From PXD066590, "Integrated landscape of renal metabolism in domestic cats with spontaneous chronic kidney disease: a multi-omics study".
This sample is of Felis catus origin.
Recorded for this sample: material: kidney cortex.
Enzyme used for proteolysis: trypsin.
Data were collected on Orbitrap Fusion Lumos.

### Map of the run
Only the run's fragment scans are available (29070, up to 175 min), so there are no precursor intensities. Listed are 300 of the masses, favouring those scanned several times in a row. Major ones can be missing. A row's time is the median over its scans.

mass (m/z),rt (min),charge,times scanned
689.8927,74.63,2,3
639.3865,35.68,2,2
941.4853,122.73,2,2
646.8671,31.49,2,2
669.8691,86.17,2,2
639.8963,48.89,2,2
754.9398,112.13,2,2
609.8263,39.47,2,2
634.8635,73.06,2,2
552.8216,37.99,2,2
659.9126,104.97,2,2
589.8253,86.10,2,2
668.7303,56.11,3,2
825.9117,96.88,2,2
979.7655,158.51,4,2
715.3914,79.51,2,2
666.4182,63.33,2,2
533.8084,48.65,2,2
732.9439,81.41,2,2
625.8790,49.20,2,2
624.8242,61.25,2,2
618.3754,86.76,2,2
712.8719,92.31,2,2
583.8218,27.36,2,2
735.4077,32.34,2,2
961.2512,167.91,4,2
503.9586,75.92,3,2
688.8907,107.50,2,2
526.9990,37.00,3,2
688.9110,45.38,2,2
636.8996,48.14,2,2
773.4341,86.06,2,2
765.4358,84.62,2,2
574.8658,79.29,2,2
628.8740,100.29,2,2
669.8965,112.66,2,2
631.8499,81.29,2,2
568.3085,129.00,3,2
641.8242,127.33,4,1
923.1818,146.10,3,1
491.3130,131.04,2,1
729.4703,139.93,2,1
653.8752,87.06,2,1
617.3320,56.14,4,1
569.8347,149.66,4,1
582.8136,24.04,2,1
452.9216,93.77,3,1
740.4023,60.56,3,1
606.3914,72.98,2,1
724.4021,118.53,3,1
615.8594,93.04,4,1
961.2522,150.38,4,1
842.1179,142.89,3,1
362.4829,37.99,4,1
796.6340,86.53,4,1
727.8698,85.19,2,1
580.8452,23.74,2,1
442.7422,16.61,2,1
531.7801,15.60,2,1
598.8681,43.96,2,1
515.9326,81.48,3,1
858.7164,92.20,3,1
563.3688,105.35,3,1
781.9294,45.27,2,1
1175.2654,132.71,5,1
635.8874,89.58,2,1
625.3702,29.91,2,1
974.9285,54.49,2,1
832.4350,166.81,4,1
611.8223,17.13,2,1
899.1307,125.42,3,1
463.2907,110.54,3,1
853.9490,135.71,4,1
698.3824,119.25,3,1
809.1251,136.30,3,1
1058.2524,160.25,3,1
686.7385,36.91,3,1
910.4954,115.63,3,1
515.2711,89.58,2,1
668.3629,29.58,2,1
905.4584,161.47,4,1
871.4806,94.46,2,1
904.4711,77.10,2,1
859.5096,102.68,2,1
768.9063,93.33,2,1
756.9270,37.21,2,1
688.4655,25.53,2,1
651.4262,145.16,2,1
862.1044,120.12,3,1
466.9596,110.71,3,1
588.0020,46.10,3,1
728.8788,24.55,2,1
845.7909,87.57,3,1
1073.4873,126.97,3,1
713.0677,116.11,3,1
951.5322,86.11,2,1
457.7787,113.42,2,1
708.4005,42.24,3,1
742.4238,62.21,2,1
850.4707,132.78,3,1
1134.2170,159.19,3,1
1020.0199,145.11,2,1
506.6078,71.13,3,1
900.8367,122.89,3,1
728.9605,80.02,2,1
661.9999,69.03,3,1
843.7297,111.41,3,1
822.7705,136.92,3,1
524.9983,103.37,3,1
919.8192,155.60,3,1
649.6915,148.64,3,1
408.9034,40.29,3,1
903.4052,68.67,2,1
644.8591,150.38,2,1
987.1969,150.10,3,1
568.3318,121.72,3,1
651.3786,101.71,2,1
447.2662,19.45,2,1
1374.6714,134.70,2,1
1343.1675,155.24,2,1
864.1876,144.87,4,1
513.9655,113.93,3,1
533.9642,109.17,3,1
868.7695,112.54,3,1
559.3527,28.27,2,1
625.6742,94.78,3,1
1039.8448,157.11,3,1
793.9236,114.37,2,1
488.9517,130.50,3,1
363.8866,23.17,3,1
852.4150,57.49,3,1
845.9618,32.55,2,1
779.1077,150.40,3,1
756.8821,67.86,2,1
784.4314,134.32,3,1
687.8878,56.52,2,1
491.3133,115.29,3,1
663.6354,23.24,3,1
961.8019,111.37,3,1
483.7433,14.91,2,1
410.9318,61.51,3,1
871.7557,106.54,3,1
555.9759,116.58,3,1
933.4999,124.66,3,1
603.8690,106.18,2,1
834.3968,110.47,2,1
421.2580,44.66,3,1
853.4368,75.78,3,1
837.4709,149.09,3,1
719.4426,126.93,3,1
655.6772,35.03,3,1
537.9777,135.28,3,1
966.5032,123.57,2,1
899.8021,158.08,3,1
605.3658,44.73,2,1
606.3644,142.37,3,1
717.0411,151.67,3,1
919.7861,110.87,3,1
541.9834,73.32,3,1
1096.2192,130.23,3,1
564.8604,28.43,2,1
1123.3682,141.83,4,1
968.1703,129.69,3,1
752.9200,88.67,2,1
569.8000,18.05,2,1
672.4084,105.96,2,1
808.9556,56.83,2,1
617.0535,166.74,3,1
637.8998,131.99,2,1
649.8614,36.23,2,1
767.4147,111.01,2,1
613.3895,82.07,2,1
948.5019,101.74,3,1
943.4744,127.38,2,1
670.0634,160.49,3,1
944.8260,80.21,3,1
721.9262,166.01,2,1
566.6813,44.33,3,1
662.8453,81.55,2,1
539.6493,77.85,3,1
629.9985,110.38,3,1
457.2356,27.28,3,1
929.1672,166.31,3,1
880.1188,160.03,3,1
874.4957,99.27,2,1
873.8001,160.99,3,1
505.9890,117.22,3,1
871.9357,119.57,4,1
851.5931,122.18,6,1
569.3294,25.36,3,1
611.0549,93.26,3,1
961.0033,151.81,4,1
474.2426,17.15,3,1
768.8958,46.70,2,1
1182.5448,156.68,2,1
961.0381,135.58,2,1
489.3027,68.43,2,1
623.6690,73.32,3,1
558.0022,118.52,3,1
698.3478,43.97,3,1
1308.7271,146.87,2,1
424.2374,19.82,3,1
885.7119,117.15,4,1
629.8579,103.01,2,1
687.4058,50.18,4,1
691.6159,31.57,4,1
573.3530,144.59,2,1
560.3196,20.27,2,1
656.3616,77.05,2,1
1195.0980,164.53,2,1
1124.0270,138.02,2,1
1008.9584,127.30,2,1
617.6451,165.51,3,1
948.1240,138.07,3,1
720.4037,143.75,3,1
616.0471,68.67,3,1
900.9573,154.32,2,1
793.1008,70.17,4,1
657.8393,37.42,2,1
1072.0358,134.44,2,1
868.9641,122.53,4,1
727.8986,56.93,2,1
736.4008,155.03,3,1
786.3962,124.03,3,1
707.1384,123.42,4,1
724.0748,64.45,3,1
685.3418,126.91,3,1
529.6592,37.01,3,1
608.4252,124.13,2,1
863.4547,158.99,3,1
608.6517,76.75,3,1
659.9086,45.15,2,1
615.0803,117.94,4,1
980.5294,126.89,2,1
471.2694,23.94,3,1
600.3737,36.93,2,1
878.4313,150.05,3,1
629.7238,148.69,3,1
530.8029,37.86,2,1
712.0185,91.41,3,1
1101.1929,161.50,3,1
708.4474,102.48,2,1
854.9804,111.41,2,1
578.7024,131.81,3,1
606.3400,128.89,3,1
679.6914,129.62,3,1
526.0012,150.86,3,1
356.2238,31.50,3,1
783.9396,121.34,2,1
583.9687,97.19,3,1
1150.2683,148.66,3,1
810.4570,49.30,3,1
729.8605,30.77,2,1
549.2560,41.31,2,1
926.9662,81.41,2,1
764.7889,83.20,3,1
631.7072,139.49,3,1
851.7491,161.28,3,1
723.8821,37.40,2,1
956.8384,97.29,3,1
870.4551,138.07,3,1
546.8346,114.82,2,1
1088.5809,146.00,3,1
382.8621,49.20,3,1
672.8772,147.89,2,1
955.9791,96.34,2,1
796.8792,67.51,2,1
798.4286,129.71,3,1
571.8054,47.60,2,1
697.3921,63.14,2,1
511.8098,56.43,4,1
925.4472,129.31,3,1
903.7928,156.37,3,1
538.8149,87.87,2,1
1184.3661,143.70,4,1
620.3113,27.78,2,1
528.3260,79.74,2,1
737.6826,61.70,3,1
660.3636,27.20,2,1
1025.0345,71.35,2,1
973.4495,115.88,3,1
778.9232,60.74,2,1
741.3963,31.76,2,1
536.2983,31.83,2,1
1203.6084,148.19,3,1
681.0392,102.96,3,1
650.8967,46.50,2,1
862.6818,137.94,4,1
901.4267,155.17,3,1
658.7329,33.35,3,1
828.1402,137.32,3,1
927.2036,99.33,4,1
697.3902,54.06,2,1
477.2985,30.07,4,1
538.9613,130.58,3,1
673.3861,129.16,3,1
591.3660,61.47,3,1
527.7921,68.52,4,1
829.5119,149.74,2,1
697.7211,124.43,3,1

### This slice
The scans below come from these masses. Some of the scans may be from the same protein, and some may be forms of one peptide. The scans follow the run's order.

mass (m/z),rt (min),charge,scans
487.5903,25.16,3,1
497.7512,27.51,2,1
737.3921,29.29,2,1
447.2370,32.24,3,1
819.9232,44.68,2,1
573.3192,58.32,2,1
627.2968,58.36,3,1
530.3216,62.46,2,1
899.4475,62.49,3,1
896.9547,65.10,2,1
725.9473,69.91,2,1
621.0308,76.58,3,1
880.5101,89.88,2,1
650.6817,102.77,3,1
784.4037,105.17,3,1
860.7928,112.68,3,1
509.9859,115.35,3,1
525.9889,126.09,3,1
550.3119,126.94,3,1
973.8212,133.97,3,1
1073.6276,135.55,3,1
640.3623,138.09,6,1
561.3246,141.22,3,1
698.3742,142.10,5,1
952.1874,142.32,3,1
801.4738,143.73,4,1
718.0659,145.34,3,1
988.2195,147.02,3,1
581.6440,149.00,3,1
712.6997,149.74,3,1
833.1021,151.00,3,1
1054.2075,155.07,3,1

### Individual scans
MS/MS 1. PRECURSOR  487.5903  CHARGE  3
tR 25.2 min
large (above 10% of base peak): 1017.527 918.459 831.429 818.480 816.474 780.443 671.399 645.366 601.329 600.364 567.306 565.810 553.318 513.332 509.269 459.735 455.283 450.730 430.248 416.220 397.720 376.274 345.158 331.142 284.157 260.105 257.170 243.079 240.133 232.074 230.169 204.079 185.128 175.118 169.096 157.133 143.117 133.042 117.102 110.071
Ranking: {"VC(cam)ALVSC(cam)ASHK(tmt)": "99%"}
Source protein: NADP-dependent oxidoreductase domain-containing protein (AKR1B1, A0ABI7WVV4)
Interpreted peaks: 459.735: y6^2, 918.459: y6, 376.274: y1, 600.364: y3, 509.269: y7^2, 513.332: y2, 230.169: intact tag, 601.329: y9^2, 671.399: y4, 110.071: H immonium, 565.810: y8^2, 345.158: int(C(cam)AL), 831.429: y5, 416.220: y5^2, 260.105: b2, 232.074: int(C(cam)A), 185.128: int(AL), 204.079: int(C(cam)A-28), 257.170: y2^2, 331.142: b3, 1017.527: y7, 157.133: int(AL-28), 133.042: C(cam) immonium, 450.730: y6-18^2

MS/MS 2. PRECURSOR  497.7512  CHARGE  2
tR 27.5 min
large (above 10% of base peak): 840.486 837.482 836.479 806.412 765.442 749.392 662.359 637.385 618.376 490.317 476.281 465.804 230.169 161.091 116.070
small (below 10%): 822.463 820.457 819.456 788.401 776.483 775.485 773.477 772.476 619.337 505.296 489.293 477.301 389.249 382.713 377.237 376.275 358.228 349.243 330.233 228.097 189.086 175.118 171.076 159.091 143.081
Ranking: {"STGSWSTLR": "99%"}
Source protein: Complement factor B (CFB, A0ABI7YSR0)
Interpreted peaks: 806.412: y7, 476.281: y4, 662.359: y5, 161.091: a2, 749.392: y6, 189.086: b2, 175.118: y1, 159.091: W immonium, 171.076: b2-18, 228.097: b3-18, 788.401: y7-18, 389.249: y3

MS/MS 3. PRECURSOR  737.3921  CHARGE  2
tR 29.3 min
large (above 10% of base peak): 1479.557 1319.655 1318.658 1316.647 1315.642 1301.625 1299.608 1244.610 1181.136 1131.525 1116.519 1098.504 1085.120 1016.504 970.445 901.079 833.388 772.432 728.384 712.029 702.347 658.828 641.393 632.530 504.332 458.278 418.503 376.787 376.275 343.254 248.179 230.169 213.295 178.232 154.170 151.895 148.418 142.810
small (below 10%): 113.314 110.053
Ranking: {"(tmt)-LDEDMHQK(tmt)": "99%"}
Source protein: Phenazine biosynthesis like protein domain containing (PBLD, A0ABI7ZBV2)
Interpreted peaks: 230.169: intact tag, 702.347: b4, 772.432: y4, 504.332: y2, 458.278: b2, 376.275: y1, 970.445: b6, 728.384: p-18^2, 1131.525: y7, 833.388: b5, 1098.504: b7, 1016.504: y6, 641.393: y3, 343.254: b1

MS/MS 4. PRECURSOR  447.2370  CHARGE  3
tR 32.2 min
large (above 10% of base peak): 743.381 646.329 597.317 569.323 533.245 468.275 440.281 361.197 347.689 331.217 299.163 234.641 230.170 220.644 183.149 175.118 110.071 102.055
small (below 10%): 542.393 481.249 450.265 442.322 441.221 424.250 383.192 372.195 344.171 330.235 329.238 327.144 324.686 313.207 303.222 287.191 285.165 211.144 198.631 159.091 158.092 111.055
Ranking: {"(tmt)-THEPLGDWR": "99%"}
Source protein: Multifunctional fusion protein (ALDH4A1, A0ABI7YPM2)
Interpreted peaks: 361.197: y2, 468.275: b2, 743.381: y6, 597.317: b3, 331.217: b1, 646.329: y5, 533.245: y4, 347.689: b4^2, 183.149: int(PL-28), 440.281: a2, 102.055: E immonium, 234.641: b2^2, 175.118: y1, 299.163: b3^2, 569.323: a3, 230.170: intact tag, 110.071: H immonium, 344.171: y2-17, 383.192: int(PLGD), 450.265: b2-18, 159.091: W immonium, 303.222: a1, 372.195: y6^2, 211.144: int(PL), 158.092: y1-17, 481.249: b7-18^2

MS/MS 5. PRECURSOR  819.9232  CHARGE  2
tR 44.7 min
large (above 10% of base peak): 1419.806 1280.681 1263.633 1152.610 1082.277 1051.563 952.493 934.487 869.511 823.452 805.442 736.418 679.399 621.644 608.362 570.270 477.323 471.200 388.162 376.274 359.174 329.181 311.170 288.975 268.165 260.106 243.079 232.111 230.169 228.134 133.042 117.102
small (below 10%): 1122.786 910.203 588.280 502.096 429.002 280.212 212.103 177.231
Ranking: {"VC(cam)VQTVESGAMTK(tmt)": "99%"}
Source protein: Isocitrate dehydrogenase [NADP] (IDH2, A0ABI7YM89)
Interpreted peaks: 952.493: y7, 260.106: b2, 823.452: y6, 1152.610: y9, 1051.563: y8, 736.418: y5, 608.362: y3, 477.323: y2, 376.274: y1, 230.169: intact tag, 359.174: b3, 679.399: y4, 934.487: y7-18, 232.111: a2, 329.181: int(VQT), 570.270: b5-18, 1263.633: y10-17, 311.170: int(VQT-18), 388.162: int(C(cam)VQ), 133.042: C(cam) immonium, 805.442: y6-18, 228.134: int(VQ), 588.280: b5

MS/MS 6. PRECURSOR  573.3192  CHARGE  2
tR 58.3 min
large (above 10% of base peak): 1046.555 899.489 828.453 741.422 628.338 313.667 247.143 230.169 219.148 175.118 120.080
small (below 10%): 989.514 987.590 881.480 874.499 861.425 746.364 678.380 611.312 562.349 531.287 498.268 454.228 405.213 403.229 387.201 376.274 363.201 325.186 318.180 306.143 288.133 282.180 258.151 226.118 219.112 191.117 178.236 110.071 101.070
Ranking: not identified

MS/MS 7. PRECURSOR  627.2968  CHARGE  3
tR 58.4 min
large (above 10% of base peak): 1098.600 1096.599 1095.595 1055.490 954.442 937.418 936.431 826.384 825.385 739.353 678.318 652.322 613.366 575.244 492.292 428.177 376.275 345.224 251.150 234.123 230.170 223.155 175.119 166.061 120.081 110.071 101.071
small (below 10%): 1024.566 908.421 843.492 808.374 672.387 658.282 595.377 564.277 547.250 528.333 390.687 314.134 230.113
Ranking: {"LHPTDNFTQSSC(cam)FGLR": "99%"}
Source protein: Phenazine biosynthesis like protein domain containing (PBLD, A0ABI7ZBV2)
Interpreted peaks: 826.384: y7, 120.081: F immonium, 251.150: b2, 954.442: y8, 739.353: y6, 678.318: b6, 652.322: y5, 175.119: y1, 492.292: y4, 110.071: H immonium, 937.418: y8-17, 428.177: int(PTDN), 825.385: b7, 223.155: a2, 345.224: y3, 1055.490: y9, 575.244: int(PTDNF), 936.431: y8-18, 101.071: Q immonium, 314.134: int(PTD), 564.277: b5, 908.421: b8-18, 230.113: int(TQ)

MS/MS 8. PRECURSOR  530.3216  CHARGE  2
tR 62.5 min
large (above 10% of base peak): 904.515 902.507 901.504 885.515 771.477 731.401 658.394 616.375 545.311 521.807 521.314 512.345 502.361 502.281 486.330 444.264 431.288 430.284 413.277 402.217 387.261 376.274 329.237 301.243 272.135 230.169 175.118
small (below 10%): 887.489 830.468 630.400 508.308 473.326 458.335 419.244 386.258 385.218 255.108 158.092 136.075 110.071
Ranking: {"(tmt)-VDTILNR": "99%"}
Source protein: Collagen type VI alpha 3 chain (COL6A3, A0ABI7X184)
Interpreted peaks: 230.169: intact tag, 658.394: b4, 616.375: y5, 175.118: y1, 771.477: b5, 444.264: b2, 521.807: p-17^2, 545.311: b3, 329.237: b1, 731.401: y6, 885.515: b6, 521.314: p-18^2, 301.243: a1, 272.135: y2-17, 630.400: a4, 158.092: y1-17, 385.218: y3-17

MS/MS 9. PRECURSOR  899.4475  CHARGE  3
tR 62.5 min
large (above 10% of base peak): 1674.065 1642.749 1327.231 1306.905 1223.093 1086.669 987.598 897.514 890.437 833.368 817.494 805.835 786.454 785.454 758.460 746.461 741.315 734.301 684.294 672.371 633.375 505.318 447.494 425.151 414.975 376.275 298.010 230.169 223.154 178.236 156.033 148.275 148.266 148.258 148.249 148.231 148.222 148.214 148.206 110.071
Ranking: {"HIDC(cam)AHVYQNENEVGLAIQEK(tmt)": "99%"}
Source protein: NADP-dependent oxidoreductase domain-containing protein (AKR1B1, A0ABI7WVV4)
Interpreted peaks: 805.835: b13^2, 987.598: y7, 633.375: y3, 230.169: intact tag, 505.318: y2, 746.461: y4, 817.494: y5, 741.315: b12^2, 376.275: y1, 110.071: H immonium, 684.294: b11^2, 833.368: b7, 223.154: a2, 734.301: b6, 1086.669: y8

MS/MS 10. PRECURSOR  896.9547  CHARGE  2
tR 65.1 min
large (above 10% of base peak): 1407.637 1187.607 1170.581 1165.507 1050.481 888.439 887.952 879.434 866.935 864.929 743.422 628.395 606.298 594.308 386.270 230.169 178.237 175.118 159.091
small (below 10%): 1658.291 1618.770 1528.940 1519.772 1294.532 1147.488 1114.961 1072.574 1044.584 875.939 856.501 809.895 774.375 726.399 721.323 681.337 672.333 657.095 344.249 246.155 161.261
Ranking: {"(tmt)-RLEDISEDSSWAR": "99%"}
Source protein: Solute carrier family 5 member 2 (SLC5A2, A0ABI7Y3G9)
Interpreted peaks: 888.439: p-17^2, 606.298: y5, 743.422: b4, 1187.607: b8, 1050.481: y9, 175.118: y1, 1407.637: y12, 887.952: p-18^2, 159.091: W immonium, 594.308: b8^2, 1165.507: y10, 230.169: intact tag, 1170.581: b8-17, 628.395: b3, 386.270: b1, 726.399: b4-17, 672.333: b10-18^2, 809.895: b12^2, 721.323: y6, 1072.574: b7, 1618.770: b12, 681.337: b10^2, 246.155: y2, 774.375: b11^2, 1147.488: y10-18, 1044.584: a7, 856.501: b5

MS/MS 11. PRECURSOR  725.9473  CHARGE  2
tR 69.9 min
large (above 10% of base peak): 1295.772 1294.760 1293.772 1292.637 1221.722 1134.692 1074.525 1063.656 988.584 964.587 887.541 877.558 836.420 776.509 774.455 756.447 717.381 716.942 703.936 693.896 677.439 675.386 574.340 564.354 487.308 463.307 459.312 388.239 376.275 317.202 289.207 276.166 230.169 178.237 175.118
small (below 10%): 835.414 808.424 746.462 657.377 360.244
Ranking: {"(tmt)-TRRMLTSK(tmt)": "60%"}
Source protein: Nucleolar GTP-binding protein 2 (GNL2, A0ABI8AKJ3), if the peptide is right
Interpreted peaks: 230.169: intact tag, 964.587: y6, 677.439: y4, 774.455: b4, 376.275: y1, 564.354: y3, 887.541: b5, 716.942: p-18^2, 463.307: y2, 988.584: b6, 756.447: b4-18, 746.462: a4

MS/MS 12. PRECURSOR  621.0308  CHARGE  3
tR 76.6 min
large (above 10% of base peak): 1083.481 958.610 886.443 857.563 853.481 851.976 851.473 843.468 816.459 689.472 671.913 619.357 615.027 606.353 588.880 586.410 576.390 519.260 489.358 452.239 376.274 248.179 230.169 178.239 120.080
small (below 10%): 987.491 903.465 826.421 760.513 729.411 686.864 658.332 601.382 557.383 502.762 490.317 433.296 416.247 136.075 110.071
Ranking: {"(tmt)-SSDRLDTPALSLK(tmt)": "99%"}
Source protein: Collagen type VI alpha 3 chain (COL6A3, A0ABI7X184)
Interpreted peaks: 452.239: b6^2, 376.274: y1, 230.169: intact tag, 958.610: y7, 576.390: y3, 857.563: y6, 489.358: y2, 615.027: p-18^3, 689.472: y4, 886.443: b6-17, 519.260: b3, 671.913: y10^2, 760.513: y5, 658.332: b4-17, 686.864: b11^2, 502.762: b7^2, 987.491: b7-17, 903.465: b6

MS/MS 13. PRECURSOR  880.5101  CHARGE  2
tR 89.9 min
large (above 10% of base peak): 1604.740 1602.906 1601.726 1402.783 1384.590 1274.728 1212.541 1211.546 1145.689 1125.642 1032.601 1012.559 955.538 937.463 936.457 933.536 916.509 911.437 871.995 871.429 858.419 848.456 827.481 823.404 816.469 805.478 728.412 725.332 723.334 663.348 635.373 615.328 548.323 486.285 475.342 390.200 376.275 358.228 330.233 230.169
Ranking: {"(tmt)-QQELVQGIC(cam)VK(tmt)": "99%"}
Source protein: Sidoreflexin (WBP1L, A0ABI7XDH8)
Interpreted peaks: 230.169: intact tag, 376.275: y1, 615.328: b3, 728.412: b4, 955.538: b6, 827.481: b5, 933.536: y6, 805.478: y5, 635.373: y3, 871.995: p-17^2, 1012.559: b7, 358.228: b1, 1032.601: y7, 1145.689: y8, 486.285: b2, 330.233: a1, 1402.783: y10, 1274.728: y9, 475.342: y2, 1125.642: b8, 916.509: y6-17
Likely interfering peptide: (tmt)-C(cam)MTTVSWDGDK(tmt), 2+, precursor 879.43. Ions: 548.323: y3, 663.348: y4, 723.334: b4, 936.457: y6

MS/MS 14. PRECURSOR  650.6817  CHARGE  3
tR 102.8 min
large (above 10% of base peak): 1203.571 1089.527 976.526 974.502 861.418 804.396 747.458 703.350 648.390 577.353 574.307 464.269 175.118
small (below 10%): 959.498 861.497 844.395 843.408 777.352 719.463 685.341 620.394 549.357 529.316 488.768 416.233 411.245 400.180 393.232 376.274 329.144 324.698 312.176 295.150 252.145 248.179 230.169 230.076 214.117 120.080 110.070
Ranking: {"(tmt)-YAIAVNDLGTEYVHR": "99%"}
Source protein: glutaminase (GLS, A0ABI7ZHV7)
Interpreted peaks: 648.390: b4, 861.418: y7, 577.353: b3, 976.526: b7, 747.458: b5, 464.269: b2, 574.307: y4, 804.396: y6, 974.502: y8, 175.118: y1, 703.350: y5, 1203.571: y10, 1089.527: y9, 312.176: y2, 230.076: int(ND), 393.232: b1, 843.408: y7-18, 411.245: y3, 329.144: int(VND), 230.169: intact tag, 295.150: y2-17, 110.070: H immonium, 861.497: b6, 549.357: a3, 844.395: y7-17, 400.180: int(AVND), 719.463: a5, 959.498: b7-17, 214.117: int(VN), 685.341: y5-18, 620.394: a4

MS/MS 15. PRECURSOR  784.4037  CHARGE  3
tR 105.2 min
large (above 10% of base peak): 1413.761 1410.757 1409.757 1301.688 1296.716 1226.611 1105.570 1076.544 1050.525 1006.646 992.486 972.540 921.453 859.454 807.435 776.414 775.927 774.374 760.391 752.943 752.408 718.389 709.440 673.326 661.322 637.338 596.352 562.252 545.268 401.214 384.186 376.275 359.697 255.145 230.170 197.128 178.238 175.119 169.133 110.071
Ranking: {"HTPSLTVANEPVLAFTQGSPER": "99%"}
Source protein: Multifunctional fusion protein (ALDH4A1, A0ABI7YPM2)
Interpreted peaks: 992.486: y9, 921.453: y8, 1050.525: b10, 1105.570: y10, 1301.688: y12, 175.119: y1, 545.268: y5, 774.374: y7, 1413.761: b14-17, 718.389: b7-18, 169.133: int(PV-28), 401.214: y3, 807.435: b8, 110.071: H immonium, 673.326: y6, 384.186: y3-17, 197.128: int(PV), 637.338: b6, 359.697: b7-18^2

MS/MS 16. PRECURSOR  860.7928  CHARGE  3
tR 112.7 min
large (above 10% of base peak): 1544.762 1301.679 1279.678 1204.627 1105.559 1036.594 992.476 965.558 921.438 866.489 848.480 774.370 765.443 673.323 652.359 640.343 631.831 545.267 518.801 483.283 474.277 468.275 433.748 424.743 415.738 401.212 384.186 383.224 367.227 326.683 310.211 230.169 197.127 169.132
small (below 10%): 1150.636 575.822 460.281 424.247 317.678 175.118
Against scan 15, the neutral mass is about 229.17 Da heavier. Recurring here: scan 15's y3, y5, y6, y7, y8, y9, y10 and y12. Moved by the same mass: that scan's b6 to 866.489, b8 to 1036.594, b10 to 1279.678.
Ranking: {"(tmt)-HTPSLTVANEPVLAFTQGSPER": "99%"}
Source protein: Multifunctional fusion protein (ALDH4A1, A0ABI7YPM2)
Interpreted peaks: 424.743: b6-18^2, 1301.679: y12, 992.476: y9, 921.438: y8, 1105.559: y10, 433.748: b6^2, 468.275: b2, 866.489: b6, 774.370: y7, 474.277: b7-18^2, 848.480: b6-18, 169.132: int(PV-28), 965.558: b7, 765.443: b5, 1279.678: b10, 1036.594: b8, 367.227: b1, 640.343: b10^2, 518.801: b8^2, 197.127: int(PV), 652.359: b4, 1204.627: y11, 631.831: b10-17^2, 326.683: b4^2, 483.283: b7^2, 673.323: y6, 230.169: intact tag, 401.212: y3, 545.267: y5, 310.211: int(PVL), 384.186: y3-17, 1544.762: y14, 383.224: b5^2, 175.118: y1, 1150.636: b9, 575.822: b9^2, 317.678: b4-18^2

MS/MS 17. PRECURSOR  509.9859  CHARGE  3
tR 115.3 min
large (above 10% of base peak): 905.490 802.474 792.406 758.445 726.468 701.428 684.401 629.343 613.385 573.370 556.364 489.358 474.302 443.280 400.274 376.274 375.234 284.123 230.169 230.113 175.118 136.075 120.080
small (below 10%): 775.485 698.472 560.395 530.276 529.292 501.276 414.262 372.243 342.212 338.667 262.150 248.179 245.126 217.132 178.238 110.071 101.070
Ranking: {"(tmt)-AAAIGITQVVISR": "99%"}
Source protein: Sidoreflexin (WBP1L, A0ABI7XDH8)
Interpreted peaks: 613.385: b5, 474.302: y4, 573.370: y5, 443.280: b3, 802.474: y7, 701.428: y6, 726.468: b6, 556.364: b4, 230.169: intact tag, 375.234: y3, 230.113: int(TQ), 175.118: y1, 684.401: y6-17, 372.243: b2, 262.150: y2, 245.126: y2-17, 698.472: a6, 101.070: Q immonium, 342.212: y6-18^2

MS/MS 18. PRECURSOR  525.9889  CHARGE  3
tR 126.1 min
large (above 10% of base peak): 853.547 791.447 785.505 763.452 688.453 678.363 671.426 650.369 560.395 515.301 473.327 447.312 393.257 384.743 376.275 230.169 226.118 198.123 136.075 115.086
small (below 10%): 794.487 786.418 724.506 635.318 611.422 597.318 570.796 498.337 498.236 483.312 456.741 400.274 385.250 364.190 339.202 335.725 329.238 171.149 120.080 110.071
Ranking: {"(tmt)-VADYIPQLAK(tmt)": "99%"}
Source protein: glutaminase (GLS, A0ABI7ZHV7)
Interpreted peaks: 678.363: b4, 515.301: b3, 560.395: y3, 447.312: y2, 791.447: b5, 226.118: int(PQ), 376.275: y1, 785.505: y5, 230.169: intact tag, 393.257: y5^2, 688.453: y4, 763.452: a5, 650.369: a4, 671.426: y4-17, 384.743: y5-17^2, 136.075: Y immonium, 198.123: int(PQ-28), 329.238: b1, 339.202: int(IPQ), 400.274: b2

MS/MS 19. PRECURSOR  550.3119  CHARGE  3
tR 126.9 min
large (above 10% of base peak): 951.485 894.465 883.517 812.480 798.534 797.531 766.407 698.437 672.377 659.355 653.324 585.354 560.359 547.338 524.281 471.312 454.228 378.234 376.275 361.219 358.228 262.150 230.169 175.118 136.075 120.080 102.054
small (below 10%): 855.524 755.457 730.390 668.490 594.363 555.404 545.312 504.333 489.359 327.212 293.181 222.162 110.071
Ranking: {"(tmt)-QINIGGALEYVSR": "99%"}
Source protein: Collagen type VI alpha 3 chain (COL6A3, A0ABI7X184)
Interpreted peaks: 585.354: b3, 653.324: y5, 524.281: y4, 951.485: y9, 358.228: b1, 812.480: b6, 883.517: b7, 766.407: y6, 136.075: Y immonium, 230.169: intact tag, 471.312: b2, 894.465: y8, 175.118: y1, 698.437: b4, 361.219: y3, 262.150: y2, 102.054: E immonium, 855.524: a7, 755.457: b5
Likely interfering peptide: (tmt)-IVILEYQPSK(tmt), 3+, precursor 550.01. Ions: 376.275: y1, 555.404: b3, 560.359: y3, 668.490: b4, 797.531: b5

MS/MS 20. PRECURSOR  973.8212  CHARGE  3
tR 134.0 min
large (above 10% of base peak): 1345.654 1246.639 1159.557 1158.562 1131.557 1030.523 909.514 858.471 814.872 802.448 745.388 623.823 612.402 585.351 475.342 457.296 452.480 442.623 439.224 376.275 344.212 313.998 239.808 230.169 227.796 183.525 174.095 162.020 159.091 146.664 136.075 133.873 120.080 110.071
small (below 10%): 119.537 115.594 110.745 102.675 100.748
Ranking: {"(tmt)-NIQC(cam)IDGEWTNLPTC(cam)FEHVK(tmt)": "99%"}
Source protein: Sushi domain-containing protein (CFHR5, A0ABI7W737)
Interpreted peaks: 1159.557: b8, 1246.639: y8, 376.275: y1, 612.402: y3, 230.169: intact tag, 110.071: H immonium, 120.080: F immonium, 159.091: W immonium, 585.351: b3, 475.342: y2, 745.388: b4, 457.296: b2, 1030.523: b7, 344.212: b1, 623.823: y8^2, 858.471: b5, 1131.557: a8, 1345.654: b9

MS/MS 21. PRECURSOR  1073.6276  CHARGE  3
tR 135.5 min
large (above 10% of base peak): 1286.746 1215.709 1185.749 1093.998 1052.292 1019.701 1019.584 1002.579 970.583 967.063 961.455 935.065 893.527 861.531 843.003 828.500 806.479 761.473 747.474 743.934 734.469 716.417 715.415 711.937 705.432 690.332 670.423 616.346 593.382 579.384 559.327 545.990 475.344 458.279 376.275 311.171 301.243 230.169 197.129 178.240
Ranking: {"(tmt)-VETGVLK(tmt)PGM(ox)VVTFAPVNVTTEVK(tmt)": "99%"}
Source protein: Elongation factor 1-alpha 1 (EEF1A1, Q66RN5)
Interpreted peaks: 1215.709: y9, 230.169: intact tag, 593.382: b7^2, 1052.292: p-64^3, 376.275: y1, 806.479: y5, 1185.749: b7, 893.527: b13^2, 1002.579: b15^2, 967.063: b14^2, 1286.746: y10, 843.003: b12^2, 458.279: b2, 475.344: y2, 301.243: a1, 559.327: b3, 705.432: y4, 743.934: b10^2, 670.423: b9^2, 1019.584: y7, 828.500: b6, 616.346: b4, 715.415: b5, 197.129: int(PV), 311.171: int(PVN)

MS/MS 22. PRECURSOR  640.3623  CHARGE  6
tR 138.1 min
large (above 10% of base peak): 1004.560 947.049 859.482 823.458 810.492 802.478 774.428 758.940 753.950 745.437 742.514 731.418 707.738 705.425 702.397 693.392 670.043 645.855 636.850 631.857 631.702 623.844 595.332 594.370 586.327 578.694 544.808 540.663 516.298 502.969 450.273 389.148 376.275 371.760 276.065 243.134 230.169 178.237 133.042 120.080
Ranking: {"(tmt)-K(tmt)DGNASGTTLLEALDC(cam)ILPPTRPTDK(tmt)PLR": "99%"}
Source protein: Elongation factor 1-alpha 1 (EEF1A1, Q66RN5)
Interpreted peaks: 753.950: y11^2, 702.397: b10^2, 645.855: b9^2, 636.850: b9-18^2, 502.969: y11^3, 670.043: y15^3, 631.702: y14^3, 810.492: y12^2, 371.760: y4^2, 758.940: b11^2, 745.437: y11-17^2, 707.738: y16^3, 693.392: b10-18^2, 823.458: b12^2, 595.332: b8^2, 540.663: y12^3, 731.418: y17^3, 742.514: y4, 276.065: int(DC(cam)), 705.425: y10^2, 243.134: int(LE), 230.169: intact tag, 1004.560: y15^2, 544.808: b7^2, 389.148: int(LDC(cam)), 586.327: b8-18^2, 947.049: y14^2, 774.428: y18^3, 516.298: b6^2, 133.042: C(cam) immonium

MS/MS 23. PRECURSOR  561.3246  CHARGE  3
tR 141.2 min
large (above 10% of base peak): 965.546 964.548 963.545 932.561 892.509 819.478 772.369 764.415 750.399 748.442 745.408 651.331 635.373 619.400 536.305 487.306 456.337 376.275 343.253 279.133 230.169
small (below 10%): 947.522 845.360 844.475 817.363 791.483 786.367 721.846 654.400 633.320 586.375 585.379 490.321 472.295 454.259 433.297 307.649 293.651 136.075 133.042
Ranking: {"(tmt)-LLYEALVDC(cam)K(tmt)": "99%"}
Source protein: Eukaryotic translation initiation factor 3 subunit M (EIF3M, A0ABI7XKE9)
Interpreted peaks: 819.478: b5, 651.331: y3, 230.169: intact tag, 748.442: b4, 536.305: y2, 376.275: y1, 932.561: b6, 750.399: y4, 456.337: b2, 619.400: b3, 343.253: b1, 133.042: C(cam) immonium, 136.075: Y immonium, 791.483: a5, 633.320: y3-18

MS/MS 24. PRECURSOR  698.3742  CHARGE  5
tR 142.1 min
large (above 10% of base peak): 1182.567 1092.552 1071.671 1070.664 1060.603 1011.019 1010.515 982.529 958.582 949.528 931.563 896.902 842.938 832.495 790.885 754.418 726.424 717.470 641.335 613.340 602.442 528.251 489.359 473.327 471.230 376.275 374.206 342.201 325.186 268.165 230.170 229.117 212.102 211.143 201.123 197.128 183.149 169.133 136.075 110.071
Ranking: {"RAQDGIILDLPLYPTHPQDFHEVDDLIK(tmt)": "99%"}
Source protein: Phenazine biosynthesis like protein domain containing (PBLD, A0ABI7ZBV2)
Interpreted peaks: 982.529: b9, 641.335: b6, 376.275: y1, 754.418: b7, 211.143: int(LP), 489.359: y2, 842.938: y12^2, 183.149: int(LP-28), 110.071: H immonium, 1011.019: y15^2 M+1, 613.340: a6, 832.495: y5, 471.230: b4, 528.251: b5, 602.442: y3, 230.170: intact tag, 931.563: y6, 717.470: y4, 726.424: a7, 1010.515: y15^2, 1060.603: y7, 229.117: int(LD), 342.201: int(ILD), 136.075: Y immonium, 201.123: int(LD-28), 374.206: int(PLY)

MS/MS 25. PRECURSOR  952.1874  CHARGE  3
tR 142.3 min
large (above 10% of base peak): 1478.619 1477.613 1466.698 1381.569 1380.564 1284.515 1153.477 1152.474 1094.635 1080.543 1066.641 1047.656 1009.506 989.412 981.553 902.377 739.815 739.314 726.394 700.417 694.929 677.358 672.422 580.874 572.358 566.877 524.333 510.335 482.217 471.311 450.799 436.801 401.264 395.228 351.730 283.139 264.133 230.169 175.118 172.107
Ranking: {"(tmt)-K(tmt)DVVFLIDGSQNAGPEFQYIR": "99%"}
Source protein: Collagen type VI alpha 3 chain (COL6A3, A0ABI7X184)
Interpreted peaks: 524.333: b5^2, 580.874: b6^2, 351.730: b2^2, 1009.506: y8, 450.799: b4^2, 694.929: b8^2, 572.358: b6-17^2, 230.169: intact tag, 401.264: b3^2, 1047.656: b5, 1080.543: y9, 1466.698: y13, 175.118: y1, 726.394: y5
Likely interfering peptide: (tmt)-LQTQPPSLPGQPPMYSGTFDC(cam)FR, 3+, precursor 951.80. Ions: 471.311: b2, 482.217: y3, 700.417: b4, 902.377: y7, 981.553: b7, 989.412: y8, 1094.635: b8, 1152.474: y9, 1380.564: y11, 1477.613: y12

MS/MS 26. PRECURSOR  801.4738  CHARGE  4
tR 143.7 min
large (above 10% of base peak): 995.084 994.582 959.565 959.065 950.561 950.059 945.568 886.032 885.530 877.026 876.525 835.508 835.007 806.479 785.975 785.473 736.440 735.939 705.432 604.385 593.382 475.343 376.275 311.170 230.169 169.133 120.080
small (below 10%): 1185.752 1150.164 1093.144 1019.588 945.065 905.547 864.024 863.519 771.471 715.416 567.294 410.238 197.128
Against scan 21, the neutral mass is about 15.99 Da lighter. Recurring here: that scan's b5, b7, b7^2, y1, y2, y4, y5 and y7. Shifted by that mass, divided by the ion's charge: that scan's b10^2 to 735.939, b12^2 to 835.007, b13^2 to 885.530, b14^2 to 959.065, b15^2 to 994.582.
Ranking: {"(tmt)-VETGVLK(tmt)PGMVVTFAPVNVTTEVK(tmt)": "99%"}
Source protein: Elongation factor 1-alpha 1 (EEF1A1, Q66RN5)
Interpreted peaks: 995.084: b15^2 M+1, 593.382: b7^2, 994.582: b15^2, 886.032: b13^2 M+1, 806.479: y5, 376.275: y1, 475.343: y2, 959.565: b14^2 M+1, 877.026: b13-18^2 M+1, 835.508: b12^2 M+1, 885.530: b13^2, 785.975: b11^2 M+1, 705.432: y4, 876.525: b13-18^2, 835.007: b12^2, 785.473: b11^2, 959.065: b14^2, 311.170: int(PVN), 604.385: y3, 950.561: b14-18^2 M+1, 736.440: b10^2 M+1, 735.939: b10^2, 120.080: F immonium, 230.169: intact tag, 169.133: int(PV-28), 950.059: b14-18^2, 1019.588: y7, 197.128: int(PV), 715.416: b5, 1185.752: b7, 410.238: int(PVNV), 905.547: y6

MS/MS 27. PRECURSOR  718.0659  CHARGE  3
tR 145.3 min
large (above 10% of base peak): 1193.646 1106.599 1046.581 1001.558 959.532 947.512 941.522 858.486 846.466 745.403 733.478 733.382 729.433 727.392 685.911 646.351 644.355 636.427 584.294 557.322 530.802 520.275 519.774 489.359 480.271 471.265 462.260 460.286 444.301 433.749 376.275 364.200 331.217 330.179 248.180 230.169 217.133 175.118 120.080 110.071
Ranking: {"(tmt)-NVNSTLTFVTLSGELTAR": "99%"}
Source protein: Phenazine biosynthesis like protein domain containing (PBLD, A0ABI7ZBV2)
Interpreted peaks: 947.512: y9, 733.382: y7, 941.522: b7-18, 120.080: F immonium, 646.351: y6, 745.403: b5, 959.532: b7, 846.466: y8, 230.169: intact tag, 858.486: b6, 1046.581: y10, 644.355: b4, 727.392: b5-18, 175.118: y1, 557.322: b3, 1106.599: b8, 330.179: y3-17, 1193.646: y11, 460.286: y4

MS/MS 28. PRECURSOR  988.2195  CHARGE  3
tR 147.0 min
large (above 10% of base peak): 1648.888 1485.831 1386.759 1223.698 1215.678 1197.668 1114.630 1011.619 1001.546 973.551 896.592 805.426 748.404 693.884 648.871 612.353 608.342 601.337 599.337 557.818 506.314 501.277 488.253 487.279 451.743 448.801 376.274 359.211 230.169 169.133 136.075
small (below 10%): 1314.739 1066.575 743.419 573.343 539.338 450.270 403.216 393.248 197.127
Ranking: {"(tmt)-EEIFGPVLTVYVYPDDK(tmt)YK(tmt)": "99%"}
Source protein: Multifunctional fusion protein (ALDH4A1, A0ABI7YPM2)
Interpreted peaks: 805.426: b5, 1223.698: y6, 1001.546: b7, 748.404: b4, 601.337: b3, 1386.759: y7, 612.353: y6^2, 488.253: b2, 448.801: y3^2, 230.169: intact tag, 506.314: y4^2, 896.592: y3, 1197.668: b9-18, 693.884: y7^2, 1011.619: y4, 1114.630: b8, 136.075: Y immonium, 359.211: b1, 973.551: a7, 1215.678: b9, 169.133: int(PV-28), 376.274: y1, 1485.831: y8, 1648.888: y9, 197.127: int(PV), 539.338: y2, 1314.739: b10, 743.419: y8^2, 573.343: a3

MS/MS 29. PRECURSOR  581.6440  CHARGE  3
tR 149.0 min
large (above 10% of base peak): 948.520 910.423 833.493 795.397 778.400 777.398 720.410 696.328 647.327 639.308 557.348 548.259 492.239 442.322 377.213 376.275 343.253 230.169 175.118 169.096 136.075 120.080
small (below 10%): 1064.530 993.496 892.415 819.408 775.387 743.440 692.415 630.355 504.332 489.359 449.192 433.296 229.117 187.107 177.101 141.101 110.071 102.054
Ranking: {"(tmt)-LVDYLDVGFDTTR": "99%"}
Source protein: Collagen type VI alpha 3 chain (COL6A3, A0ABI7X184)
Interpreted peaks: 696.328: y6, 557.348: b3, 720.410: b4, 948.520: b6, 910.423: y8, 377.213: y3, 136.075: Y immonium, 120.080: F immonium, 795.397: y7, 639.308: y5, 175.118: y1, 230.169: intact tag, 492.239: y4, 343.253: b1, 833.493: b5, 442.322: b2, 692.415: a4, 229.117: int(LD), 892.415: y8-18

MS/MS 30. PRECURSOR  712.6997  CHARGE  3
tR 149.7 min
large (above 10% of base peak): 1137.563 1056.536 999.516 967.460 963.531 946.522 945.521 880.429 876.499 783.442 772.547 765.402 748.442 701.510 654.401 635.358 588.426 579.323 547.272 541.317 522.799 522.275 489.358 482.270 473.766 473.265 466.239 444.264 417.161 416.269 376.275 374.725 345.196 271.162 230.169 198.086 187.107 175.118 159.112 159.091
Ranking: {"(tmt)-DVPLETDGLSDWLYQR": "99%"}
Source protein: Lysophosphatidylglycerol acyltransferase 1 (LPGAT1, A0ABI7W739)
Interpreted peaks: 444.264: b2, 967.460: y7, 654.401: b4, 765.402: y5, 783.442: b5, 1056.536: b8, 230.169: intact tag, 880.429: y6, 466.239: y3, 345.196: b1, 159.091: W immonium, 579.323: y4, 175.118: y1, 1137.563: y9, 999.516: b7, 541.317: b3, 416.269: a2
Likely interfering peptide: (tmt)-YEILQSVDDAAIVIK(tmt), 3+, precursor 712.42. Ions: 376.275: y1, 489.358: y2, 522.275: b2, 588.426: y3, 635.358: b3, 701.510: y4, 748.442: b4, 772.547: y5, 876.499: b5, 963.531: b6

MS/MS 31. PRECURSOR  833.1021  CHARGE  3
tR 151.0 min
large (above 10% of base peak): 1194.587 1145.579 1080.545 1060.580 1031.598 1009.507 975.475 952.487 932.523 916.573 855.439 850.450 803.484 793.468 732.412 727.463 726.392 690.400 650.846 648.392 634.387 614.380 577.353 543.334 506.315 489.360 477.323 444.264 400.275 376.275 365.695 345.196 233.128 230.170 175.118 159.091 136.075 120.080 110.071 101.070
Relative to scan 25, this peptide measures about 357.26 Da lighter. Shared peaks include that scan's y1, y5, y8 and y9. Moved by the same mass: that scan's b5 to 690.400 (b4 here).
Ranking: {"(tmt)-DVVFLIDGSQNAGPEFQYIR": "99%"}
Source protein: Collagen type VI alpha 3 chain (COL6A3, A0ABI7X184)
Interpreted peaks: 690.400: b4, 803.484: b5, 136.075: Y immonium, 230.170: intact tag, 1009.507: y8, 120.080: F immonium, 543.334: b3, 175.118: y1, 1080.545: y9, 444.264: b2, 952.487: y7, 726.392: y5, 1194.587: y10, 916.573: b6, 101.070: Q immonium, 345.196: b1, 1031.598: b7, 855.439: y6
Likely interfering peptide: (tmt)-LYPELSQYMGLSLNEEEVR, 3+, precursor 833.76. Ions: 506.315: b2, 732.412: b4, 932.523: b6, 975.475: y8, 1060.580: b7, 1145.579: y10

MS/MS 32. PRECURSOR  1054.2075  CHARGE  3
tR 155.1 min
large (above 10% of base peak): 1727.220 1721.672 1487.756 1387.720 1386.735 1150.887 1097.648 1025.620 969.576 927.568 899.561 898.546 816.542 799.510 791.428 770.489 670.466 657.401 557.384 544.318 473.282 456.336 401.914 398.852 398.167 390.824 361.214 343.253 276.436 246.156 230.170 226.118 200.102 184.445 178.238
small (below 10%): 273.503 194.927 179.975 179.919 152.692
Ranking: {"(tmt)-LLTLEQPQGDSMMTC(cam)EQAQLLANLAR": "99%"}
Source protein: Catechol-O-methyltransferase domain containing 1 (COMTD1, A0ABI7ZHH1)
Interpreted peaks: 927.568: b6, 799.510: b5, 670.466: b4, 544.318: y5, 557.384: b3, 230.170: intact tag, 657.401: y6, 343.253: b1, 969.576: y9, 1487.756: y13, 456.336: b2, 1097.648: y10, 226.118: int(QP), 770.489: y7, 398.167: int(PQGD), 898.546: y8, 473.282: y4, 246.156: y2, 200.102: int(QA)

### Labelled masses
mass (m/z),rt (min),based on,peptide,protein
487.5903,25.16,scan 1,VC(cam)ALVSC(cam)ASHK(tmt),AKR1B1
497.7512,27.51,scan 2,STGSWSTLR,CFB
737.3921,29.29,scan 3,(tmt)-LDEDMHQK(tmt),PBLD
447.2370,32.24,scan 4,(tmt)-THEPLGDWR,ALDH4A1
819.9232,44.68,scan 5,VC(cam)VQTVESGAMTK(tmt),IDH2
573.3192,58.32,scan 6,not assigned,-
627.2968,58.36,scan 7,LHPTDNFTQSSC(cam)FGLR,PBLD
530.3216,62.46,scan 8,(tmt)-VDTILNR,COL6A3
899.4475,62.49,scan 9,HIDC(cam)AHVYQNENEVGLAIQEK(tmt),AKR1B1
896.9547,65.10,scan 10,(tmt)-RLEDISEDSSWAR,SLC5A2
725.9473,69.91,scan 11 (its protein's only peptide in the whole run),(tmt)-TRRMLTSK(tmt) (uncertain),"GNL2, if the peptide is right (rests on one peptide)"
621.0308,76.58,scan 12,(tmt)-SSDRLDTPALSLK(tmt),COL6A3
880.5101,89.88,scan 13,(tmt)-QQELVQGIC(cam)VK(tmt),WBP1L
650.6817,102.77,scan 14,(tmt)-YAIAVNDLGTEYVHR,GLS
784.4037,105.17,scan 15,HTPSLTVANEPVLAFTQGSPER,ALDH4A1
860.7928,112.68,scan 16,(tmt)-HTPSLTVANEPVLAFTQGSPER,ALDH4A1
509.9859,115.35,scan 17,(tmt)-AAAIGITQVVISR,WBP1L
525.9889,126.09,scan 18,(tmt)-VADYIPQLAK(tmt),GLS
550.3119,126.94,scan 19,(tmt)-QINIGGALEYVSR,COL6A3
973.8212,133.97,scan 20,(tmt)-NIQC(cam)IDGEWTNLPTC(cam)FEHVK(tmt),CFHR5
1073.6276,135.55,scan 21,(tmt)-VETGVLK(tmt)PGM(ox)VVTFAPVNVTTEVK(tmt),EEF1A1
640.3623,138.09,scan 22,(tmt)-K(tmt)DGNASGTTLLEALDC(cam)ILPPTRPTDK(tmt)PLR,EEF1A1
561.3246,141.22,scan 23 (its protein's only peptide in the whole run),(tmt)-LLYEALVDC(cam)K(tmt),EIF3M (rests on one peptide)
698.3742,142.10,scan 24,RAQDGIILDLPLYPTHPQDFHEVDDLIK(tmt),PBLD
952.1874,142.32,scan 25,(tmt)-K(tmt)DVVFLIDGSQNAGPEFQYIR,COL6A3
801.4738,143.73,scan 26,(tmt)-VETGVLK(tmt)PGMVVTFAPVNVTTEVK(tmt),EEF1A1
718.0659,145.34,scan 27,(tmt)-NVNSTLTFVTLSGELTAR,PBLD
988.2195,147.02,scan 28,(tmt)-EEIFGPVLTVYVYPDDK(tmt)YK(tmt),ALDH4A1
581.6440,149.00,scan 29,(tmt)-LVDYLDVGFDTTR,COL6A3
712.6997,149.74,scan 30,(tmt)-DVPLETDGLSDWLYQR,LPGAT1
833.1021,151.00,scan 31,(tmt)-DVVFLIDGSQNAGPEFQYIR,COL6A3
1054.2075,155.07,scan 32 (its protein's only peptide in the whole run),(tmt)-LLTLEQPQGDSMMTC(cam)EQAQLLANLAR,COMTD1 (rests on one peptide)

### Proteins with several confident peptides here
- Scans 1 and 9: 2 peptides of NADP-dependent oxidoreductase domain-containing protein (AKR1B1, A0ABI7WVV4). These scans cover residues 42-62 and 298-308 of its 316 residues.
- Scans 3, 7, 24 and 27: 4 peptides of Phenazine biosynthesis like protein domain containing (PBLD, A0ABI7ZBV2). These scans cover residues 30-37, 53-68 and 96-141 of its 288 residues.
- Scans 4, 15, 16 and 28: 3 peptides of Multifunctional fusion protein (ALDH4A1, A0ABI7YPM2). These scans cover residues 26-47, 446-464 and 550-558 of its 607 residues.
- Scans 8, 12, 19, 25, 29 and 31: 6 peptides of Collagen type VI alpha 3 chain (COL6A3, A0ABI7X184). These scans cover residues 746-758, 1026-1046, 1052-1064, 1103-1115 and 1656-1662 of its 2972 residues.
- Scans 13 and 17: 2 peptides of Sidoreflexin (WBP1L, A0ABI7XDH8). These scans cover residues 212-222 and 235-247 of its 366 residues.
- Scans 14 and 18: 2 peptides of glutaminase (GLS, A0ABI7ZHV7). These scans cover residues 249-258 and 296-310 of its 672 residues.
- Scans 21, 22 and 26: 2 peptides of Elongation factor 1-alpha 1 (EEF1A1, Q66RN5). These scans cover residues 219-247 and 267-290 of its 462 residues.